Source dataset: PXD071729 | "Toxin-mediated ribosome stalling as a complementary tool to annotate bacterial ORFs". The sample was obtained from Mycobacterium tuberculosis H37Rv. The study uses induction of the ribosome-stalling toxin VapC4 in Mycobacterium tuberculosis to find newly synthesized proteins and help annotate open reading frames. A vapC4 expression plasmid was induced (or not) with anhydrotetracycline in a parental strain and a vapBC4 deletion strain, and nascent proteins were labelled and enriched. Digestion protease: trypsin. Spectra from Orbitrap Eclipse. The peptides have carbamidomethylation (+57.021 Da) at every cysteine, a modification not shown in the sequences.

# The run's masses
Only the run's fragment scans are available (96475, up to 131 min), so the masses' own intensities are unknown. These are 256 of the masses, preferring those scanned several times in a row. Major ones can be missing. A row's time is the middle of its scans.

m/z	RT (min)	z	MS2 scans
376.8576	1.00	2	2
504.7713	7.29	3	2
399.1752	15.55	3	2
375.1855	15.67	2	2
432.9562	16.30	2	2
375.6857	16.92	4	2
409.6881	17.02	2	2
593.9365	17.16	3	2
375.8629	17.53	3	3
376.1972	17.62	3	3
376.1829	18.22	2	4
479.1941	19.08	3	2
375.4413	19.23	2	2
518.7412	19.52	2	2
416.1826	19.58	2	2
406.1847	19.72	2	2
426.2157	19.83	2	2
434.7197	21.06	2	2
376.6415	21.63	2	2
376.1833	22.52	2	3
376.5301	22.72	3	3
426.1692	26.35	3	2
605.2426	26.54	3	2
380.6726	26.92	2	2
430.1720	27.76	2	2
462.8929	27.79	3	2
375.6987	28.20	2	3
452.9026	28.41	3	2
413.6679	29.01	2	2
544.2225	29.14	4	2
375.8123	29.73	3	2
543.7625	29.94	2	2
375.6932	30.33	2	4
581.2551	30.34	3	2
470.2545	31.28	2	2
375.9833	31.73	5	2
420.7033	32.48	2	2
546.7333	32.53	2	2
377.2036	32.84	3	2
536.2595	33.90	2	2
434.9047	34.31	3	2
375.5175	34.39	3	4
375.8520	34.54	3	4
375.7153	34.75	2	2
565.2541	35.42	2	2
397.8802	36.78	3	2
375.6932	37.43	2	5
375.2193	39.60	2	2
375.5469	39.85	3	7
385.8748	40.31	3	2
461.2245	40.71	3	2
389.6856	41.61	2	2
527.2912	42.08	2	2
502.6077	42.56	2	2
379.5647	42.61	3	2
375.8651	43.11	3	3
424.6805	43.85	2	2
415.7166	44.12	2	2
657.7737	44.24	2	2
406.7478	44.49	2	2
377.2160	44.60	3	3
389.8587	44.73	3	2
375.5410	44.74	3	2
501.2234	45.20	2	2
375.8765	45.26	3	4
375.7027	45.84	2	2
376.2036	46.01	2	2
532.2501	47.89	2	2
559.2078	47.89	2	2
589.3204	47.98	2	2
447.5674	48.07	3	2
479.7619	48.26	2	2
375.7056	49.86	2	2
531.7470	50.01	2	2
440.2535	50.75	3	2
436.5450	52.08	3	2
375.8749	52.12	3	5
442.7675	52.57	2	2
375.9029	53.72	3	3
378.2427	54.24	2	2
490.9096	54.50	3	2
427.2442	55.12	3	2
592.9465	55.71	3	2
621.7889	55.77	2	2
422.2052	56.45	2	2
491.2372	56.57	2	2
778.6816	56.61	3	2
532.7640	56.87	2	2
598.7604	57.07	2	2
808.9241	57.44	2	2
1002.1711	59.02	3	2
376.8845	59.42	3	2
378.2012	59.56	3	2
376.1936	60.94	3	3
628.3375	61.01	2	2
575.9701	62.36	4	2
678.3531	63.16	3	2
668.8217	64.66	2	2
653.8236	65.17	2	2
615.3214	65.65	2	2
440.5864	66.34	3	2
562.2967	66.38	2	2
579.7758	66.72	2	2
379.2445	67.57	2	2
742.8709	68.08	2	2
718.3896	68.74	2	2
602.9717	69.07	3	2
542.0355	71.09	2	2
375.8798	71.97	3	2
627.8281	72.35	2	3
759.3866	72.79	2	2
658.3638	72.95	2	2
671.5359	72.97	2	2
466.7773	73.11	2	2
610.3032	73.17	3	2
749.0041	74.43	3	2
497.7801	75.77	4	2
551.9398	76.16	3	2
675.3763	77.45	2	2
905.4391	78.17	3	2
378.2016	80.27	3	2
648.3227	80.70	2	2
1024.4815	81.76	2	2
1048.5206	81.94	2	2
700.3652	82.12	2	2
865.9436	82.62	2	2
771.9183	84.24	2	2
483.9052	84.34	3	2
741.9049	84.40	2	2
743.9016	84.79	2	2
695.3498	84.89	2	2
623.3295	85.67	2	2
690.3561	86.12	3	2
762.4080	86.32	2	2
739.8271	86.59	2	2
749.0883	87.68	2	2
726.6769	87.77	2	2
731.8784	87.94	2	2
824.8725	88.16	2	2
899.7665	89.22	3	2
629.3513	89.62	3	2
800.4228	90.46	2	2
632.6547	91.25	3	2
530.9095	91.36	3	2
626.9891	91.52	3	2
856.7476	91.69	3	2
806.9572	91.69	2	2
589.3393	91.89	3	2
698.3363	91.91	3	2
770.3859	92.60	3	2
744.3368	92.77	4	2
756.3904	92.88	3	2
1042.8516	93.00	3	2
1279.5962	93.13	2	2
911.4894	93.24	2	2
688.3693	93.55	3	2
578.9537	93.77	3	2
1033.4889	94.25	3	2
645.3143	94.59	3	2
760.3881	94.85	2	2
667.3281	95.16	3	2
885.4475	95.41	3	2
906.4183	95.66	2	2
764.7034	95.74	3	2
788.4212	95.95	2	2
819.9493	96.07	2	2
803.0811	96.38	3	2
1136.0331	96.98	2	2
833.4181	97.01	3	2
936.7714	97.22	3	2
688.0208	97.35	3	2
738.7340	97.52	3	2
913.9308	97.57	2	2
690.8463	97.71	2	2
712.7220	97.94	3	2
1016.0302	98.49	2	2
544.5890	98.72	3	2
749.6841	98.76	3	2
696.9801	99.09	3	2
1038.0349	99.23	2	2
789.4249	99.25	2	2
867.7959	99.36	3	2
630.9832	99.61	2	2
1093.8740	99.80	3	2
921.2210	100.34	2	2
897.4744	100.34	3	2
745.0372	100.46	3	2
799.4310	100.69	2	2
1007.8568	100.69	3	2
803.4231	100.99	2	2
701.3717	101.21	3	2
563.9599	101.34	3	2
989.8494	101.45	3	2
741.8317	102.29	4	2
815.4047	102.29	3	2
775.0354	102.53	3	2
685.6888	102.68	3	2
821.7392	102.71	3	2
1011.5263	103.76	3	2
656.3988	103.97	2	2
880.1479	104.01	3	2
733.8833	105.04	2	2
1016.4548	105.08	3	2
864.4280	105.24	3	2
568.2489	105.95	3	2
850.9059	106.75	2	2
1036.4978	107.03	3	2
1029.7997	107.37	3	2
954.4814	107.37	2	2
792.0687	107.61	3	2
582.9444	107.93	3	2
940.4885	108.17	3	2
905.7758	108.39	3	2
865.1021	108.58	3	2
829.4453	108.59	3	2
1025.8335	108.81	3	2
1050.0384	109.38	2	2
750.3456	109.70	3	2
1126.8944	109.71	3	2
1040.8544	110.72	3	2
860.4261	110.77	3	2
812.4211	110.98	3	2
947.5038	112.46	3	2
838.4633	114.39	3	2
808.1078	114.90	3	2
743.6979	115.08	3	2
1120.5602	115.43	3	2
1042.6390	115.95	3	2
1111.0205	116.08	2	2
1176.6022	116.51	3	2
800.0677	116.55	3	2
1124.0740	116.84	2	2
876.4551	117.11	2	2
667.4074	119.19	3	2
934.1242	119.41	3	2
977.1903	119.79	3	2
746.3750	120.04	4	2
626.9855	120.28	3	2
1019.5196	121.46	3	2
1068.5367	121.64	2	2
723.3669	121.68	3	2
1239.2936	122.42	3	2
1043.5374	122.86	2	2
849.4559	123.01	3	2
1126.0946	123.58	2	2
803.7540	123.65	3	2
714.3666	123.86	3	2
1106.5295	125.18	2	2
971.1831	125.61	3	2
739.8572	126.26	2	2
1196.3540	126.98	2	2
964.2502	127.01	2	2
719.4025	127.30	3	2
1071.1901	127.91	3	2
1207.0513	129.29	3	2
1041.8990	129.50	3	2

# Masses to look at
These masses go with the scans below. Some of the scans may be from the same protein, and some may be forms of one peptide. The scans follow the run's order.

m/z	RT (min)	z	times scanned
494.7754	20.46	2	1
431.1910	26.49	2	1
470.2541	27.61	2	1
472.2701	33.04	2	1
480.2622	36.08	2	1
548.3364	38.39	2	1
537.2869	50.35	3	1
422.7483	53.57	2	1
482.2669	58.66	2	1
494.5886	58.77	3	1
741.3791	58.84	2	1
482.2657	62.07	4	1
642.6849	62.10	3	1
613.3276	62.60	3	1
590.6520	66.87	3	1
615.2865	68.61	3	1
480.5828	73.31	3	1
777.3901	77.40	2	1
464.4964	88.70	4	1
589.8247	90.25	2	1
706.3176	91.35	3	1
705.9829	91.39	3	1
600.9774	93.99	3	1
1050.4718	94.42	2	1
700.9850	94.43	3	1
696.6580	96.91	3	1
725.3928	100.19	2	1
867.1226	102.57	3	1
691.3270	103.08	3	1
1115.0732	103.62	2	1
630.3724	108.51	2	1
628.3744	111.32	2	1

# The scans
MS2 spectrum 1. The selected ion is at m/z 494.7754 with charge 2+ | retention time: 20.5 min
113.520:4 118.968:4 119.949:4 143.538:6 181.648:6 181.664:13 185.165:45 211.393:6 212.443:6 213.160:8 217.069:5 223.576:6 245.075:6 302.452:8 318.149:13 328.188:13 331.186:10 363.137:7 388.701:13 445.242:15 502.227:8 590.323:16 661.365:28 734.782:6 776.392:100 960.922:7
Top candidate: VIDAGTKER, 0.99
Interpreted peaks: 590.32 -> y5, 661.37 -> y6, 331.19 -> y6²⁺, 776.39 -> y7, 388.70 -> y7²⁺, 445.24 -> y8²⁺, 213.16 -> b2, 328.19 -> b3, 185.17 -> a2

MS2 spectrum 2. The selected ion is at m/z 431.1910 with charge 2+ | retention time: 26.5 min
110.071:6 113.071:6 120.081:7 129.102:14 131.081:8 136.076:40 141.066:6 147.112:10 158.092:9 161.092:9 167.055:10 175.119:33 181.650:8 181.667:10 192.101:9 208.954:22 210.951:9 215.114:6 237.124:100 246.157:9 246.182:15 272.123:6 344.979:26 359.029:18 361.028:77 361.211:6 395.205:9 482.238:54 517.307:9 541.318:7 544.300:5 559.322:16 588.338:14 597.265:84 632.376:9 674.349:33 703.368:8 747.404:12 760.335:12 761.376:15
Top candidate: TYDSYGR, 0.99
Interpreted peaks: 175.12 -> y1, 395.21 -> y3, 482.24 -> y4, 597.27 -> y5, 760.34 -> y6, 158.09 -> y1-NH3, 215.11 -> y2-NH3, 237.12 -> a2, 136.08 -> imm(Y)

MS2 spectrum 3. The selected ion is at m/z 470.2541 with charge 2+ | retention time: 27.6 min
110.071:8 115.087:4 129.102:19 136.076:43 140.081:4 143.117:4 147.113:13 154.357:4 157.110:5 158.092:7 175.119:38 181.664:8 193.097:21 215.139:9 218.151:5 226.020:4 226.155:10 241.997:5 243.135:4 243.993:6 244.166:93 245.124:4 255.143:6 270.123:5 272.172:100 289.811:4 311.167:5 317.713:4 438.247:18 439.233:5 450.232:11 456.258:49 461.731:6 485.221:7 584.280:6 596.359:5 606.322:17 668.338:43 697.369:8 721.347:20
Top candidate: RAIDPDPR, 0.60
Interpreted peaks: 175.12 -> y1, 272.17 -> y2, 456.26 -> b4, 668.34 -> b6, 157.11 -> y1-H2O, 158.09 -> y1-NH3, 255.14 -> y2-NH3, 438.25 -> b4-H2O, 439.23 -> b4-NH3

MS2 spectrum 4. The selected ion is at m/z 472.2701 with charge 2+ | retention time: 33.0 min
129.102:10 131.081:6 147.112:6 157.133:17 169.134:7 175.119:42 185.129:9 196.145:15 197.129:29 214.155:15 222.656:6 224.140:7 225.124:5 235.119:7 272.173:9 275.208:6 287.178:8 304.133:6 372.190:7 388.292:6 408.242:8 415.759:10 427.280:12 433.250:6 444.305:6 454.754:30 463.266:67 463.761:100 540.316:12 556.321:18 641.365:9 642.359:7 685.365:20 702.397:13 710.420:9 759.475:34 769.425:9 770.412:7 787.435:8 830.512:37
Top candidate: QLEELRR, 0.99
Interpreted peaks: 175.12 -> y1, 444.31 -> y3, 287.18 -> y4²⁺, 702.40 -> y5, 408.24 -> y6²⁺, 769.43 -> b6, 427.28 -> y3-NH3, 556.32 -> y4-NH3, 685.37 -> y5-NH3, 224.14 -> b2-H2O, 225.12 -> b2-NH3, 214.16 -> a2, 463.27 -> parent-H2O²⁺, 463.76 -> parent-NH3²⁺

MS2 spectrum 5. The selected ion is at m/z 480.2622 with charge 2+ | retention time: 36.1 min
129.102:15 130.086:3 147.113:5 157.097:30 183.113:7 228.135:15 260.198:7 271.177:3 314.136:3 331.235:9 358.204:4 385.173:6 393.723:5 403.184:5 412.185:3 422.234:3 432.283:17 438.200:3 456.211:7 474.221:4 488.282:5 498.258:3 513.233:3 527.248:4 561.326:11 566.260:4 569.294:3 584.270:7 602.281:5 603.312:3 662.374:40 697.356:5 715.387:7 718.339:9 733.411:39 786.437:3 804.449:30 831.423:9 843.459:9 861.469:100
Top candidate: KLDDLAER, 0.90
Interpreted peaks: 488.28 -> y4, 603.31 -> y5, 718.34 -> y6, 831.42 -> y7
Looks chimeric with: VGAATETALK/2 at m/z 480.77, with 147.11 -> y1, 157.10 -> b2, 228.14 -> b3, 260.20 -> y2, 331.24 -> y3, 432.28 -> y4, 561.33 -> y5, 662.37 -> y6, 733.41 -> y7, 804.45 -> y8, 861.47 -> y9

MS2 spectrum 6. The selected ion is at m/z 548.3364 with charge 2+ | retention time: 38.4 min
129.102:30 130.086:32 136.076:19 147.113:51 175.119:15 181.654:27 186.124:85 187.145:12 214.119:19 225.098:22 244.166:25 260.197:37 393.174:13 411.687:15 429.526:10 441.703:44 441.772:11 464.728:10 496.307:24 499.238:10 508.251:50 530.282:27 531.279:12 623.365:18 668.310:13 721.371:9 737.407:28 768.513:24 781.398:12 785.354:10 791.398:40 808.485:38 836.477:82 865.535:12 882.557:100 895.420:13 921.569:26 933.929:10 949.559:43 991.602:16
Top candidate: NVNGRPVVLK, 0.99
Interpreted peaks: 147.11 -> y1, 260.20 -> y2, 768.51 -> y7, 882.56 -> y8, 214.12 -> b2, 737.41 -> b7, 836.48 -> b8, 949.56 -> b9, 129.10 -> y1-H2O, 130.09 -> y1-NH3, 865.54 -> y8-NH3, 186.12 -> a2, 808.49 -> a8, 921.57 -> a9

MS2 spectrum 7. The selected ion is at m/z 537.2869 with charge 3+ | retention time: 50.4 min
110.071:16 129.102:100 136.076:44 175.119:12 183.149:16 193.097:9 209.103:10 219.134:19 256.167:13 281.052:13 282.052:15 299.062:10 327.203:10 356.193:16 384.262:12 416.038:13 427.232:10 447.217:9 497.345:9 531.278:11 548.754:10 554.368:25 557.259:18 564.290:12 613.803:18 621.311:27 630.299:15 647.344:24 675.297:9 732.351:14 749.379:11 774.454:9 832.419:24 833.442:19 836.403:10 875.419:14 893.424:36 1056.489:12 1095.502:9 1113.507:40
Top candidate: KVGVIGYGSQGHAHSL, 0.99
Interpreted peaks: 219.13 -> y2, 356.19 -> y3, 427.23 -> y4, 564.29 -> y5, 621.31 -> y6, 836.40 -> y8, 893.42 -> y9, 447.22 -> y9²⁺, 1056.49 -> y10, 1113.51 -> y11, 557.26 -> y11²⁺, 613.80 -> y12²⁺, 384.26 -> b4, 497.35 -> b5, 554.37 -> b6, 774.45 -> b8, 732.35 -> y7-NH3, 875.42 -> y9-H2O, 1095.50 -> y11-H2O, 531.28 -> parent-H2O³⁺, 209.10 -> internal-HA, 256.17 -> internal-VGV, 327.20 -> internal-GVIG, 110.07 -> imm(H), 136.08 -> imm(Y)

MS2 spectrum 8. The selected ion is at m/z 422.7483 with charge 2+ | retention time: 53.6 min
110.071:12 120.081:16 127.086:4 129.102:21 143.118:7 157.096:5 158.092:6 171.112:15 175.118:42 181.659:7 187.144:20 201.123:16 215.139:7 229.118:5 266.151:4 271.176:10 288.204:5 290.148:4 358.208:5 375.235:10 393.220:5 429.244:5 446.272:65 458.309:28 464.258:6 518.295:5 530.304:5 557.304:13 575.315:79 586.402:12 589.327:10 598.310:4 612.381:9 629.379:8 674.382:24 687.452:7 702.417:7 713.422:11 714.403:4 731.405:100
Top candidate: LGVEASLR, 0.99
Interpreted peaks: 175.12 -> y1, 288.20 -> y2, 375.24 -> y3, 446.27 -> y4, 575.32 -> y5, 674.38 -> y6, 731.41 -> y7, 171.11 -> b2, 158.09 -> y1-NH3, 271.18 -> y2-NH3, 358.21 -> y3-NH3, 429.24 -> y4-NH3, 143.12 -> a2, 129.10 -> internal-GV-CO, 157.10 -> internal-GV, 201.12 -> internal-SL, 229.12 -> internal-VE

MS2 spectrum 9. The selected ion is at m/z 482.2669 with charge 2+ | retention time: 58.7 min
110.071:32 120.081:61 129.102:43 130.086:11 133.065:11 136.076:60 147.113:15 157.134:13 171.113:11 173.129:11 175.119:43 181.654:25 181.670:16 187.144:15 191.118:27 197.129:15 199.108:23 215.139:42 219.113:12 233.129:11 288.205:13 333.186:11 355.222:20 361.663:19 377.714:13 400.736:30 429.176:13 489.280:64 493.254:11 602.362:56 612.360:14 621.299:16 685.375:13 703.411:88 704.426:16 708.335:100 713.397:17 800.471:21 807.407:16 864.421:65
Top candidate: YPTLGVGTR, 0.99
Interpreted peaks: 175.12 -> y1, 333.19 -> y3, 489.28 -> y5, 602.36 -> y6, 703.41 -> y7, 800.47 -> y8, 400.74 -> y8²⁺, 233.13 -> a2, 136.08 -> imm(Y)

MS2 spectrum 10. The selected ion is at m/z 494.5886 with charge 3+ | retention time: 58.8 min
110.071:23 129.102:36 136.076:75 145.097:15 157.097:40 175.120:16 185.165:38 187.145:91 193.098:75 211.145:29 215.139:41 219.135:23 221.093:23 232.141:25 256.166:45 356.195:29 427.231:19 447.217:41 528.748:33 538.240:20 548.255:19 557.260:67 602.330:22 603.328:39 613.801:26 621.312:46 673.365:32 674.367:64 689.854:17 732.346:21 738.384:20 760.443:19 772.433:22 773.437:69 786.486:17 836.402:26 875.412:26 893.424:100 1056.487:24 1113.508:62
Against scan 7, the neutral mass is about 128.09 Da lighter. The peaks in common include scan 7's y6, y8, y9, y9²⁺, y10, y11, y11²⁺ and y12²⁺. Moved by the same mass: that scan's b4 to 256.17 (b3 here).
Top candidate: VGVIGYGSQGHAHSL, 0.99
Interpreted peaks: 219.14 -> y2, 356.20 -> y3, 427.23 -> y4, 621.31 -> y6, 836.40 -> y8, 893.42 -> y9, 447.22 -> y9²⁺, 1056.49 -> y10, 528.75 -> y10²⁺, 1113.51 -> y11, 557.26 -> y11²⁺, 613.80 -> y12²⁺, 157.10 -> b2, 256.17 -> b3, 732.35 -> y7-NH3, 875.41 -> y9-H2O, 548.26 -> y11-H2O²⁺, 129.10 -> a2, 193.10 -> internal-GY-CO, 221.09 -> internal-GY, 110.07 -> imm(H), 136.08 -> imm(Y)

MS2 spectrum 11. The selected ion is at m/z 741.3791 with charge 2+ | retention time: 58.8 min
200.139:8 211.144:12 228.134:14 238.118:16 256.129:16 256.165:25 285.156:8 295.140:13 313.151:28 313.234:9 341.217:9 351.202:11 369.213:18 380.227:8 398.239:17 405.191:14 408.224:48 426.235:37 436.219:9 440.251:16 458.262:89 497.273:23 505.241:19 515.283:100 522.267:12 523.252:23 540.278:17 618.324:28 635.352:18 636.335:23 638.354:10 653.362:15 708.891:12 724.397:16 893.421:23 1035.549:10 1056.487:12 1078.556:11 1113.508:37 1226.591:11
Same neutral mass as scan 10, at another charge and at about the same time. Recurring here: that scan's b3, y9, y10 and y11.
Top candidate: VGVIGYGSQGHAHSL, 0.90
Interpreted peaks: 893.42 -> y9, 1056.49 -> y10, 1113.51 -> y11, 1226.59 -> y12, 256.17 -> b3

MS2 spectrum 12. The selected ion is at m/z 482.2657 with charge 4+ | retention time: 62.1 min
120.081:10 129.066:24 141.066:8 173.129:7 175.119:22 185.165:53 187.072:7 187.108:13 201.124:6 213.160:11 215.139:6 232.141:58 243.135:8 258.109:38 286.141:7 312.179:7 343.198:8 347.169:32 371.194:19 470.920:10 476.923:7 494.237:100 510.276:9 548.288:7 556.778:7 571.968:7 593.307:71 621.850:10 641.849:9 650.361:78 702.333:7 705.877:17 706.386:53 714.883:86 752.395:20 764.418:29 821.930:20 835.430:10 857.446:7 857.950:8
Top candidate: LVADVEGGNKQLEELRR, 0.90
Interpreted peaks: 175.12 -> y1, 621.85 -> y10²⁺, 650.36 -> y11²⁺, 714.88 -> y12²⁺, 476.92 -> y12³⁺, 764.42 -> y13²⁺, 821.93 -> y14²⁺, 548.29 -> y14³⁺, 857.45 -> y15²⁺, 571.97 -> y15³⁺, 213.16 -> b2, 641.85 -> y11-NH3²⁺, 705.88 -> y12-H2O²⁺, 185.17 -> a2, 286.14 -> internal-VAD, 371.19 -> internal-QLE, 857.95 -> y15²⁺ M+1

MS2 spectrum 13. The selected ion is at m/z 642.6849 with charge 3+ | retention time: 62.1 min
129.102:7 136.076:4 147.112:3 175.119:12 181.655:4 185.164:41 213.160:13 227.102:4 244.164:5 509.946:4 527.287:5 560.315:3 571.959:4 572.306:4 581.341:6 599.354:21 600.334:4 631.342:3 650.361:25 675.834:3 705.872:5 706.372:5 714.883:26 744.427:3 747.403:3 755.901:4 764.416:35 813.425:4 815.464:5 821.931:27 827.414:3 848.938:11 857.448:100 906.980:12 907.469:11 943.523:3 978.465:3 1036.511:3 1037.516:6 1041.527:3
The same neutral mass as scan 12, at another charge and at about the same time. Shared peaks include that scan's b2, y1, y11²⁺, y12²⁺, y13²⁺, y14²⁺ and y15²⁺.
Top candidate: LVADVEGGNKQLEELRR, 0.99
Interpreted peaks: 175.12 -> y1, 943.52 -> y7, 650.36 -> y11²⁺, 714.88 -> y12²⁺, 764.42 -> y13²⁺, 821.93 -> y14²⁺, 857.45 -> y15²⁺, 906.98 -> y16²⁺, 213.16 -> b2, 705.87 -> y12-H2O²⁺, 706.37 -> y12-NH3²⁺, 755.90 -> y13-NH3²⁺, 813.43 -> y14-NH3²⁺, 848.94 -> y15-NH3²⁺, 185.16 -> a2

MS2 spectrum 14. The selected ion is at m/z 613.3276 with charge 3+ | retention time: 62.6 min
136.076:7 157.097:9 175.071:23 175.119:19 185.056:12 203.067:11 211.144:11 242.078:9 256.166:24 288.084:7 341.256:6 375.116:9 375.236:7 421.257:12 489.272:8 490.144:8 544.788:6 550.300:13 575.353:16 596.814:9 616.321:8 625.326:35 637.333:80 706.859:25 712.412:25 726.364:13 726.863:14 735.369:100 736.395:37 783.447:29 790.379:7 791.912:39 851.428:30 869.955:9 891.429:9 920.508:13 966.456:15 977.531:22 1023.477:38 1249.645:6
Compared with scan 10, this peptide measures about 356.22 Da heavier. Shared peaks include scan 10's b2 and b3. Shifted by that mass: scan 10's y2 to 575.35 (y5 here), y3 to 712.41 (y6 here), y4 to 783.45 (y7 here), y6 to 977.53 (y9 here), y9 to 1249.65 (y12 here).
Top candidate: VGVIGYGSQGHAHSLSLR, 0.99
Interpreted peaks: 175.12 -> y1, 375.24 -> y3, 575.35 -> y5, 712.41 -> y6, 783.45 -> y7, 920.51 -> y8, 977.53 -> y9, 489.27 -> y9²⁺, 596.81 -> y11²⁺, 1249.65 -> y12, 625.33 -> y12²⁺, 706.86 -> y13²⁺, 735.37 -> y14²⁺, 791.91 -> y15²⁺, 869.96 -> y17²⁺, 157.10 -> b2, 256.17 -> b3, 544.79 -> y10-NH3²⁺, 616.32 -> y12-H2O²⁺, 726.36 -> y14-H2O²⁺, 136.08 -> imm(Y), 726.86 -> y14-H2O²⁺ M+1
Looks chimeric with: DSGDDVSEFVR/2 at m/z 613.27, with 203.07 -> b2, 375.12 -> b4, 421.26 -> y3, 490.14 -> b5, 550.30 -> y4, 637.33 -> y5, 851.43 -> y7, 966.46 -> y8, 1023.48 -> y9

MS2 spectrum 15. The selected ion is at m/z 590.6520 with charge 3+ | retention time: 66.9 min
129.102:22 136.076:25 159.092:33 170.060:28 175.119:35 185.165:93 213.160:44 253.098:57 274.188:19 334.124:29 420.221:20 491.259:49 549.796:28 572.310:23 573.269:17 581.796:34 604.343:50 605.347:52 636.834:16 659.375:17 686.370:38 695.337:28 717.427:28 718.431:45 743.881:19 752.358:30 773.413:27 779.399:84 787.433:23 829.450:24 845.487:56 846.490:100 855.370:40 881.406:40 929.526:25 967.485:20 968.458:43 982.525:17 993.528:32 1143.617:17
Compared with scan 13, this peptide measures about 156.10 Da lighter. Shared peaks include that scan's b2 and y1. Moved by the same mass, divided by the ion's charge: scan 13's y7 to 787.43 (y6 here), y11²⁺ to 572.31 (y10²⁺ here), y12²⁺ to 636.83 (y11²⁺ here), y13²⁺ to 686.37 (y12²⁺ here), y14²⁺ to 743.88 (y13²⁺ here).
Top candidate: LVADVEGGNKQLEELR, 0.99
Interpreted peaks: 175.12 -> y1, 659.38 -> y5, 787.43 -> y6, 1143.62 -> y10, 572.31 -> y10²⁺, 636.83 -> y11²⁺, 686.37 -> y12²⁺, 743.88 -> y13²⁺, 779.40 -> y14²⁺, 213.16 -> b2, 185.17 -> a2
Looks chimeric with: WM(ox)QLLATSGR/2 at m/z 589.80, with 334.12 -> b2, 420.22 -> y4, 491.26 -> y5, 604.34 -> y6, 717.43 -> y7, 845.49 -> y8

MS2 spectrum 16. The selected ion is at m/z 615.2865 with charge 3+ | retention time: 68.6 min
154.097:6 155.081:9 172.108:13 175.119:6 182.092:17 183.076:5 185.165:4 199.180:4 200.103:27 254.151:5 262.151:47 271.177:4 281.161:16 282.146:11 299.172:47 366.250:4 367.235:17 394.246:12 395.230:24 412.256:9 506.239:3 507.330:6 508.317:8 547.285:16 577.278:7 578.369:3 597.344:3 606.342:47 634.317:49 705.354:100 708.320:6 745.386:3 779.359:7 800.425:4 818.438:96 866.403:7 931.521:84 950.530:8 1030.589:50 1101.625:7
Top candidate: GLVHSGDAEAQAMAMAER, 0.90
Interpreted peaks: 175.12 -> y1, 506.24 -> y4, 577.28 -> y5, 708.32 -> y6, 779.36 -> y7, 866.40 -> b9
Looks chimeric with: QAVILASGLDSR/2 at m/z 615.35, with 200.10 -> b2, 262.15 -> y2, 299.17 -> b3, 412.26 -> b4, 547.29 -> y5, 634.32 -> y6, 705.35 -> y7, 818.44 -> y8, 931.52 -> y9, 1030.59 -> y10, 1101.63 -> y11

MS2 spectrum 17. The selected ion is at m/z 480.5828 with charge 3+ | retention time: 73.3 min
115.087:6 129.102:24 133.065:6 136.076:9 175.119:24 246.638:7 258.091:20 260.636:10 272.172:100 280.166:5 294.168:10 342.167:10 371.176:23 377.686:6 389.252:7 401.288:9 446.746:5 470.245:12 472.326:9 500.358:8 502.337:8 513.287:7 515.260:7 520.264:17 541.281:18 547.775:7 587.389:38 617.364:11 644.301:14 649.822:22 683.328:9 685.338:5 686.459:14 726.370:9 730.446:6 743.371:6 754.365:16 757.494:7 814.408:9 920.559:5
Top candidate: GVPCLVAVEQDPR, 0.99
Interpreted peaks: 175.12 -> y1, 272.17 -> y2, 515.26 -> y4, 644.30 -> y5, 743.37 -> y6, 814.41 -> y7, 129.10 -> a2, 371.18 -> internal-PCL, 470.25 -> internal-VPCL, 541.28 -> internal-PCLVA
Looks chimeric with: RHPEYAVSVLLR/3 at m/z 480.61, with 294.17 -> b2, 401.29 -> y3, 500.36 -> y4, 520.26 -> b4, 587.39 -> y5, 683.33 -> b5, 686.46 -> y6, 754.37 -> b6, 757.49 -> y7, 920.56 -> y8

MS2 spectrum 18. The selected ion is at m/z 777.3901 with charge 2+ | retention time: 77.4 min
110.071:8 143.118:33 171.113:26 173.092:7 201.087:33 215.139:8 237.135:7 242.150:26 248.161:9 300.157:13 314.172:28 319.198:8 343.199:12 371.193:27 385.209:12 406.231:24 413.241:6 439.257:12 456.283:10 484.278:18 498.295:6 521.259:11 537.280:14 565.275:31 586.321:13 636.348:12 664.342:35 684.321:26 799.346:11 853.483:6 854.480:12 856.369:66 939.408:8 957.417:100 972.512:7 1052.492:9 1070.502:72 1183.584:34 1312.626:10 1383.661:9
Top candidate: AVAELLTGDYDSATK, 0.99
Interpreted peaks: 248.16 -> y2, 319.20 -> y3, 406.23 -> y4, 521.26 -> y5, 684.32 -> y6, 799.35 -> y7, 856.37 -> y8, 957.42 -> y9, 1070.50 -> y10, 1183.58 -> y11, 1312.63 -> y12, 1383.66 -> y13, 171.11 -> b2, 242.15 -> b3, 371.19 -> b4, 484.28 -> b5, 939.41 -> y9-H2O, 1052.49 -> y10-H2O, 143.12 -> a2, 343.20 -> a4, 456.28 -> a5, 173.09 -> internal-AT, 201.09 -> internal-AE, 215.14 -> internal-LT, 300.16 -> internal-VAE, 314.17 -> internal-AEL, 413.24 -> internal-VAEL

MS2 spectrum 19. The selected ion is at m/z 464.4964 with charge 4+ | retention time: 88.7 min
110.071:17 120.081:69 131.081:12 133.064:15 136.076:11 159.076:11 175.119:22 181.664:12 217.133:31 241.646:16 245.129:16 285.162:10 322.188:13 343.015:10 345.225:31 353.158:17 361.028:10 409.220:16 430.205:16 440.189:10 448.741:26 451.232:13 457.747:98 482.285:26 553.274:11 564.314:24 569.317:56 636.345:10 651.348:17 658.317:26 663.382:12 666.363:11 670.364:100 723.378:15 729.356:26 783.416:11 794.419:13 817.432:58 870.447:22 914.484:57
Top candidate: ASTNHILGFPFTSHGLR, 0.99
Interpreted peaks: 175.12 -> y1, 345.23 -> y3, 482.29 -> y4, 241.65 -> y4²⁺, 569.32 -> y5, 285.16 -> y5²⁺, 670.36 -> y6, 817.43 -> y7, 409.22 -> y7²⁺, 914.48 -> y8, 457.75 -> y8²⁺, 159.08 -> b2, 794.42 -> b8, 448.74 -> y8-H2O²⁺, 131.08 -> a2, 217.13 -> internal-FP-CO, 245.13 -> internal-FP, 353.16 -> internal-TNH, 440.19 -> internal-STNH, 110.07 -> imm(H), 120.08 -> imm(F)
Looks chimeric with: RGTDIDAVLEFR/3 at m/z 464.58, with 322.19 -> y2, 430.21 -> b4, 451.23 -> y3, 564.31 -> y4, 658.32 -> b6, 663.38 -> y5, 729.36 -> b7

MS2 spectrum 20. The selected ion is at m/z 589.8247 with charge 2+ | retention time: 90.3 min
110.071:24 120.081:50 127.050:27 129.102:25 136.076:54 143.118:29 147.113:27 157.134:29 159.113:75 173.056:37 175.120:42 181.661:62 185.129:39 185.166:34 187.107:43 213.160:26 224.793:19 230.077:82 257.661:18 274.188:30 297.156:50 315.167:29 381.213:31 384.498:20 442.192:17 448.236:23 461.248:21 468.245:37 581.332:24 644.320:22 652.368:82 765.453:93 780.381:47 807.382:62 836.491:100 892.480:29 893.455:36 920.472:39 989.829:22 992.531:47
Top candidate: GDGLALALSYAK, 0.99
Interpreted peaks: 147.11 -> y1, 381.21 -> y3, 468.25 -> y4, 581.33 -> y5, 652.37 -> y6, 765.45 -> y7, 836.49 -> y8, 173.06 -> b2, 230.08 -> b3, 129.10 -> y1-H2O, 136.08 -> imm(Y)

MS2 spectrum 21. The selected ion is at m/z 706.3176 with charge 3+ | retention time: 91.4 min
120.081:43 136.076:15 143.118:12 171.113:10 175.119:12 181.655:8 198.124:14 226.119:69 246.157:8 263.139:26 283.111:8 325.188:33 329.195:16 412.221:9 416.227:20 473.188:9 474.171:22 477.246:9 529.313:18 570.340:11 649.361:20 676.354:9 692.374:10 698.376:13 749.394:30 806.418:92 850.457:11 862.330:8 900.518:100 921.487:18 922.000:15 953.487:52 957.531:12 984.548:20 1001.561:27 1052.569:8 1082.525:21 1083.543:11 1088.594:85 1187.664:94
Top candidate: M(ox)YYSVSDTAEFGGYLSGPR with an M+1 precursor, 0.99
Interpreted peaks: 175.12 -> y1, 329.20 -> y3, 416.23 -> y4, 529.31 -> y5, 692.37 -> y6, 749.39 -> y7, 806.42 -> y8, 953.49 -> y9, 477.25 -> y9²⁺, 1082.53 -> y10, 474.17 -> b3, 862.33 -> b7, 283.11 -> a2, 120.08 -> imm(F), 136.08 -> imm(Y)

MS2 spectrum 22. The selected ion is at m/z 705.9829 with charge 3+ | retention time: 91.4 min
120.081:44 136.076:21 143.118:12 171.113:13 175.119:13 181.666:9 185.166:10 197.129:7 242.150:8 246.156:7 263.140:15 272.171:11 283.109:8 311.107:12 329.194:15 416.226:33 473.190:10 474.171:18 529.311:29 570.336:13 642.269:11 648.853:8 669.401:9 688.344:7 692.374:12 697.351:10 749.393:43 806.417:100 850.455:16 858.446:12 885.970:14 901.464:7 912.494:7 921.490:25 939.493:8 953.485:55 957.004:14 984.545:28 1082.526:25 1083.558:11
Top candidate: M(ox)YYSVSDTAEFGGYLSGPR, 0.99
Interpreted peaks: 175.12 -> y1, 272.17 -> y2, 329.19 -> y3, 416.23 -> y4, 529.31 -> y5, 692.37 -> y6, 749.39 -> y7, 806.42 -> y8, 953.49 -> y9, 1082.53 -> y10, 311.11 -> b2, 474.17 -> b3, 283.11 -> a2, 120.08 -> imm(F), 136.08 -> imm(Y)

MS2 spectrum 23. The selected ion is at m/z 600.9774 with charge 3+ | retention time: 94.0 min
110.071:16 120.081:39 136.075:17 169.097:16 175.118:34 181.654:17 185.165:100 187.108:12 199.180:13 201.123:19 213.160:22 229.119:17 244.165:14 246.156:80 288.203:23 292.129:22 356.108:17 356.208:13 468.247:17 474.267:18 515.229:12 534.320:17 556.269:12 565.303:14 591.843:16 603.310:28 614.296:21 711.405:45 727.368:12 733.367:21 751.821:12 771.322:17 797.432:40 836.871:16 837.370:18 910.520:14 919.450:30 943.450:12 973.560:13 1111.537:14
Top candidate: HFTEVLDTFPGELAPK, 0.90
Interpreted peaks: 244.17 -> y2, 711.41 -> y7, 356.21 -> y7²⁺, 515.23 -> b4, 614.30 -> b5, 727.37 -> b6, 943.45 -> b8, 468.25 -> internal-PGELA, 565.30 -> internal-PGELAP, 110.07 -> imm(H), 120.08 -> imm(F)

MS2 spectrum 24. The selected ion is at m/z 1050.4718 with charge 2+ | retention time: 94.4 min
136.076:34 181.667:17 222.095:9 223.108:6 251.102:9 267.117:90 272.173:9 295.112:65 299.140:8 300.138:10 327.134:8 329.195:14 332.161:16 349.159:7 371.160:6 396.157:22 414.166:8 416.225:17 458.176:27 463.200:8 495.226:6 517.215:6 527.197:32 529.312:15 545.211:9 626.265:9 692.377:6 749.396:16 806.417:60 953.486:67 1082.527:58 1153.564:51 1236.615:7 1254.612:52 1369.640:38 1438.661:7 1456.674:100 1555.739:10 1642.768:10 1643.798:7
Relative to scan 22, the neutral mass is about 16.00 Da lighter. Shared peaks include that scan's y3, y4, y5, y6, y7, y8, y9 and y10. Shifted by that mass: scan 22's b2 to 295.11, b3 to 458.18.
Top candidate: MYYSVSDTAEFGGYLSGPR, 0.99
Interpreted peaks: 272.17 -> y2, 329.20 -> y3, 416.23 -> y4, 529.31 -> y5, 692.38 -> y6, 749.40 -> y7, 806.42 -> y8, 953.49 -> y9, 1082.53 -> y10, 1153.56 -> y11, 1254.61 -> y12, 1369.64 -> y13, 1456.67 -> y14, 1555.74 -> y15, 1642.77 -> y16, 295.11 -> b2, 458.18 -> b3, 545.21 -> b4, 1236.62 -> y12-H2O, 1438.66 -> y14-H2O, 527.20 -> b4-H2O, 626.27 -> b5-H2O, 267.12 -> a2, 517.22 -> a4, 223.11 -> internal-YS-CO, 251.10 -> internal-YS, 299.14 -> internal-YY-CO, 327.13 -> internal-YY, 396.16 -> internal-YYS-H2O, 414.17 -> internal-YYS, 136.08 -> imm(Y)

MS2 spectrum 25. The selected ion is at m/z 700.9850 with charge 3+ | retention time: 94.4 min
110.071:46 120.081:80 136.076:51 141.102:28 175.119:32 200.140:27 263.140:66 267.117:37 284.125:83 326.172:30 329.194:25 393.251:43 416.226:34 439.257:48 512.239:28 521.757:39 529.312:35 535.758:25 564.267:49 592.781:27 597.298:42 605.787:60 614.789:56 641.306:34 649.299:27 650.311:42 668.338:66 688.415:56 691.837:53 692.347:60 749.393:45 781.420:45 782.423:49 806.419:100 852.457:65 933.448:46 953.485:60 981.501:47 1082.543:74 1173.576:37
Top candidate: MYYSVSDTAEFGGYLSGPR with an M+1 precursor, 0.90
Interpreted peaks: 175.12 -> y1, 329.19 -> y3, 416.23 -> y4, 529.31 -> y5, 749.39 -> y7, 806.42 -> y8, 953.49 -> y9, 1082.54 -> y10, 267.12 -> a2, 120.08 -> imm(F), 136.08 -> imm(Y)

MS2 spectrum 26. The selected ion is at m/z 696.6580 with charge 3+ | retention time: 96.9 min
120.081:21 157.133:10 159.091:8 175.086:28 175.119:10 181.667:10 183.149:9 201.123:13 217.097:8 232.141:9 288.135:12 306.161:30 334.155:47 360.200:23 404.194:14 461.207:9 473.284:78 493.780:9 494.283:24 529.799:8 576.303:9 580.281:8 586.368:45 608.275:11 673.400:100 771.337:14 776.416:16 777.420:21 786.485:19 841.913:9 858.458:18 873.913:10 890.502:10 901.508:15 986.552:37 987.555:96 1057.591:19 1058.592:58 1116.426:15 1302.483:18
Top candidate: ALEM(ox)FYDDDADLSIIQGR, 0.99
Interpreted peaks: 175.12 -> y1, 232.14 -> y2, 360.20 -> y3, 473.28 -> y4, 586.37 -> y5, 673.40 -> y6, 786.49 -> y7, 901.51 -> y8, 461.21 -> b4, 608.28 -> b5, 771.34 -> b6, 1116.43 -> b9, 1302.48 -> b11, 157.13 -> a2, 580.28 -> a5, 201.12 -> internal-LS, 120.08 -> imm(F)
Looks chimeric with: FWAPLSLTAEQK/2 at m/z 695.87, with 334.16 -> b2, 576.30 -> y5, 776.42 -> y7, 986.55 -> y9, 1057.59 -> y10

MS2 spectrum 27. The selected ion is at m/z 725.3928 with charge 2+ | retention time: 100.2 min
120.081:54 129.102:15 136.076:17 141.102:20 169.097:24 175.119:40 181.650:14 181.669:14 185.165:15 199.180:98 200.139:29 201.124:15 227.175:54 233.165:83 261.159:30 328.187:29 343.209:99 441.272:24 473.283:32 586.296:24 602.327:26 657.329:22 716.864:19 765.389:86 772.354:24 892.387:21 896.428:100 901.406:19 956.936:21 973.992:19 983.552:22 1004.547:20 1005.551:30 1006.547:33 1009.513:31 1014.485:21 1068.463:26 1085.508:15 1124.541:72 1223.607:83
Top candidate: LIVDLMYEGGLAR, 0.99
Interpreted peaks: 175.12 -> y1, 473.28 -> y5, 602.33 -> y6, 765.39 -> y7, 896.43 -> y8, 1009.51 -> y9, 1124.54 -> y10, 1223.61 -> y11, 227.18 -> b2, 441.27 -> b4, 199.18 -> a2, 328.19 -> internal-IVD, 136.08 -> imm(Y)

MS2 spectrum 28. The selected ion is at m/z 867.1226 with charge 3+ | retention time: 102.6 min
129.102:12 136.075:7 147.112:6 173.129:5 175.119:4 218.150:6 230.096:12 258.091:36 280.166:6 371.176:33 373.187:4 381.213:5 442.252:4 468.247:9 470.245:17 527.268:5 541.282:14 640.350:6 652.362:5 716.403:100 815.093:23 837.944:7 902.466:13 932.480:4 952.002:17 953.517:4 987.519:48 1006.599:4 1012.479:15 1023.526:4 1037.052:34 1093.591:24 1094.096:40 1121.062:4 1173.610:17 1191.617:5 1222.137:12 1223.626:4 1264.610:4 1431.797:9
Relative to scan 20, this peptide measures about 1420.71 Da heavier. Recurring here: that scan's y1, y3, y4 and y6.
Top candidate: GVPCLVAVEQDPRGDGLALALSYAK, 0.99
Interpreted peaks: 147.11 -> y1, 218.15 -> y2, 381.21 -> y3, 468.25 -> y4, 652.36 -> y6, 1006.60 -> y10, 1431.80 -> y14, 716.40 -> y14²⁺, 837.94 -> y16²⁺, 902.47 -> y17²⁺, 952.00 -> y18²⁺, 987.52 -> y19²⁺, 1037.05 -> y20²⁺, 1093.59 -> y21²⁺, 1173.61 -> y22²⁺, 1222.14 -> y23²⁺, 815.09 -> y23³⁺, 527.27 -> b5, 1191.62 -> b23²⁺, 129.10 -> a2, 230.10 -> internal-PC-CO, 258.09 -> internal-PC, 371.18 -> internal-PCL, 373.19 -> internal-CLV, 470.25 -> internal-VPCL, 541.28 -> internal-PCLVA, 640.35 -> internal-PCLVAV, 136.08 -> imm(Y), 1094.10 -> y21²⁺ M+1

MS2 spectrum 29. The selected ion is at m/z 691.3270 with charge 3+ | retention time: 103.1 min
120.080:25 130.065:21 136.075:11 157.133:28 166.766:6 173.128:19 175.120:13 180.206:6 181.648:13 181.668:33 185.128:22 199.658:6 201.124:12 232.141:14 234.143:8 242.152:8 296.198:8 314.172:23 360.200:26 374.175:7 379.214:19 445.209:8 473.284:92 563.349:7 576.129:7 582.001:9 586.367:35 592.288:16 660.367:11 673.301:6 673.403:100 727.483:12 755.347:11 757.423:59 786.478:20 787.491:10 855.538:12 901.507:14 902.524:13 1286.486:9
Compared with scan 26, this peptide measures about 15.99 Da lighter. Shared peaks include scan 26's y1, y2, y3, y4, y5, y6, y7 and y8. Moved by the same mass: that scan's b4 to 445.21, b5 to 592.29, b6 to 755.35, b11 to 1286.49.
Top candidate: ALEMFYDDDADLSIIQGR, 0.99
Interpreted peaks: 175.12 -> y1, 232.14 -> y2, 360.20 -> y3, 473.28 -> y4, 586.37 -> y5, 673.40 -> y6, 786.48 -> y7, 901.51 -> y8, 185.13 -> b2, 314.17 -> b3, 445.21 -> b4, 592.29 -> b5, 755.35 -> b6, 1286.49 -> b11, 157.13 -> a2, 173.13 -> internal-LS-CO, 201.12 -> internal-LS, 242.15 -> internal-IQ, 374.18 -> internal-LEM, 120.08 -> imm(F), 136.08 -> imm(Y)

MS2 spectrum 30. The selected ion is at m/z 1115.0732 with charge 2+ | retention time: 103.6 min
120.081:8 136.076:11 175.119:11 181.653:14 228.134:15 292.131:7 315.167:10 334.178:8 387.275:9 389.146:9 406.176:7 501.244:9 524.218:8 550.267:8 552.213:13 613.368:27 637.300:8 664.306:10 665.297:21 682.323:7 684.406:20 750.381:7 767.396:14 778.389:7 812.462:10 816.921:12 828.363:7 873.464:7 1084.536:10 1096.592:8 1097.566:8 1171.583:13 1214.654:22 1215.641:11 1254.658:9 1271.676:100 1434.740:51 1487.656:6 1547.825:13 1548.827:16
Top candidate: INSFGYLYGTPGFQAPEIVR, 0.99
Interpreted peaks: 175.12 -> y1, 387.28 -> y3, 613.37 -> y5, 684.41 -> y6, 812.46 -> y7, 1214.65 -> y11, 1271.68 -> y12, 1434.74 -> y13, 1547.83 -> y14, 228.13 -> b2, 315.17 -> b3, 682.32 -> b6, 1254.66 -> y12-NH3, 501.24 -> b5-H2O, 664.31 -> b6-H2O, 665.30 -> b6-NH3, 292.13 -> internal-SFG, 334.18 -> internal-GYL, 406.18 -> internal-NSFG, 120.08 -> imm(F), 136.08 -> imm(Y), 1548.83 -> y14 M+1

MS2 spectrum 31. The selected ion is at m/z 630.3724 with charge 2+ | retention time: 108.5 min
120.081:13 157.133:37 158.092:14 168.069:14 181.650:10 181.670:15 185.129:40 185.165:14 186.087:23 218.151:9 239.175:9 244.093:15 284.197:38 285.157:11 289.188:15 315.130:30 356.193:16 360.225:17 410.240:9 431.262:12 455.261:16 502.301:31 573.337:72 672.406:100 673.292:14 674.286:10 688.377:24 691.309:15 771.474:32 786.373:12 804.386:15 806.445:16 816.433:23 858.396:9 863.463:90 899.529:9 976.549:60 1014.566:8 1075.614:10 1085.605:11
Top candidate: ALVLGGALDW(kyn)LK, 0.35
Interpreted peaks: 806.45 -> y7, 863.46 -> y8, 976.55 -> y9, 1075.61 -> y10, 185.13 -> b2, 284.20 -> b3, 157.13 -> a2, 186.09 -> internal-GGA

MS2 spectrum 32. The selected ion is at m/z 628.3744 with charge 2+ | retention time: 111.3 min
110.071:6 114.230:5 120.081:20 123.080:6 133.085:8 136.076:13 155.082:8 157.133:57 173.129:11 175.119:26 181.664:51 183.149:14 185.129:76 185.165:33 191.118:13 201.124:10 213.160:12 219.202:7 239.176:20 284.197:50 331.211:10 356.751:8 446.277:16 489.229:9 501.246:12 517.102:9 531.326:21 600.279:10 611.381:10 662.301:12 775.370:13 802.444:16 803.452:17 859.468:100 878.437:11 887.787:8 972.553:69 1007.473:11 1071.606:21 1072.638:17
Top candidate: ALVLGGALDWLK, 0.90
Interpreted peaks: 446.28 -> y3, 802.44 -> y7, 859.47 -> y8, 972.55 -> y9, 185.13 -> b2, 284.20 -> b3, 157.13 -> a2, 185.17 -> internal-LV-CO, 213.16 -> internal-LV

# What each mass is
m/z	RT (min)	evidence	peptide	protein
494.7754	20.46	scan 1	VIDAGTKER	ilvC
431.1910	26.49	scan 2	TYDSYGR	pknG
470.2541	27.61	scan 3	RAIDPDPR (uncertain)	pknG, if the peptide is right
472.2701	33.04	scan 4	QLEELRR	ilvC
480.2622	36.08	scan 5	KLDDLAER	pknG
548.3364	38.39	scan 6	NVNGRPVVLK	pknG
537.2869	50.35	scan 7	KVGVIGYGSQGHAHSL	ilvC
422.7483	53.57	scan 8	LGVEASLR	pknG
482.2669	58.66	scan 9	YPTLGVGTR	Rv1289
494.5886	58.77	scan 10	VGVIGYGSQGHAHSL	ilvC
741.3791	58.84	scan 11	VGVIGYGSQGHAHSL	ilvC
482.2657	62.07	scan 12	LVADVEGGNKQLEELRR	ilvC
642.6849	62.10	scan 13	LVADVEGGNKQLEELRR	ilvC
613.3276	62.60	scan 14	VGVIGYGSQGHAHSLSLR	ilvC
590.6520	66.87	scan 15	LVADVEGGNKQLEELR	ilvC
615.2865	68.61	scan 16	GLVHSGDAEAQAMAMAER	pknG
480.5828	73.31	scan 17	GVPCLVAVEQDPR	ilvC
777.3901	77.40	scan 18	AVAELLTGDYDSATK	pknG
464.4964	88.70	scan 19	ASTNHILGFPFTSHGLR	pknG
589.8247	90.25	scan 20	GDGLALALSYAK	ilvC
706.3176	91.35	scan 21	M(ox)YYSVSDTAEFGGYLSGPR with an M+1 precursor	ilvC
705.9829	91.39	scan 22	M(ox)YYSVSDTAEFGGYLSGPR	ilvC
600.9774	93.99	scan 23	HFTEVLDTFPGELAPK	pknG
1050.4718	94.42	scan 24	MYYSVSDTAEFGGYLSGPR	ilvC
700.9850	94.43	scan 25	MYYSVSDTAEFGGYLSGPR with an M+1 precursor	ilvC
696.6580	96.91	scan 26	ALEM(ox)FYDDDADLSIIQGR	ilvC
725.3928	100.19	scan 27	LIVDLMYEGGLAR	ilvC
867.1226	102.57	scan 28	GVPCLVAVEQDPRGDGLALALSYAK	ilvC
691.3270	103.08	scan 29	ALEMFYDDDADLSIIQGR	ilvC
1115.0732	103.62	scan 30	INSFGYLYGTPGFQAPEIVR	pknG
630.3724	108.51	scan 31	ALVLGGALDW(kyn)LK (only a guess)	pknG, if the peptide is right
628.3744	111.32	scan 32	ALVLGGALDWLK	pknG

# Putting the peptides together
- Scans 1, 4, 7, 10, 11, 12, 13, 14, 15, 17, 20, 21, 22, 24, 25, 26, 27, 28 and 29: 13 peptides of Ketol-acid reductoisomerase (NADP(+)) (ilvC, P9WKJ7). These scans cover residues 2-38, 147-171, 235-275 and 292-308 of its 337 residues.
- Scans 2, 5, 6, 8, 16, 18, 19, 23, 30 and 32: 10 peptides of Serine/threonine-protein kinase PknG (pknG, P9WI73). These scans cover residues 172-199, 300-319, 362-368, 524-531, 543-573, 683-694 and 698-722 of its 750 residues. Scans 3 and 31 may belong here too.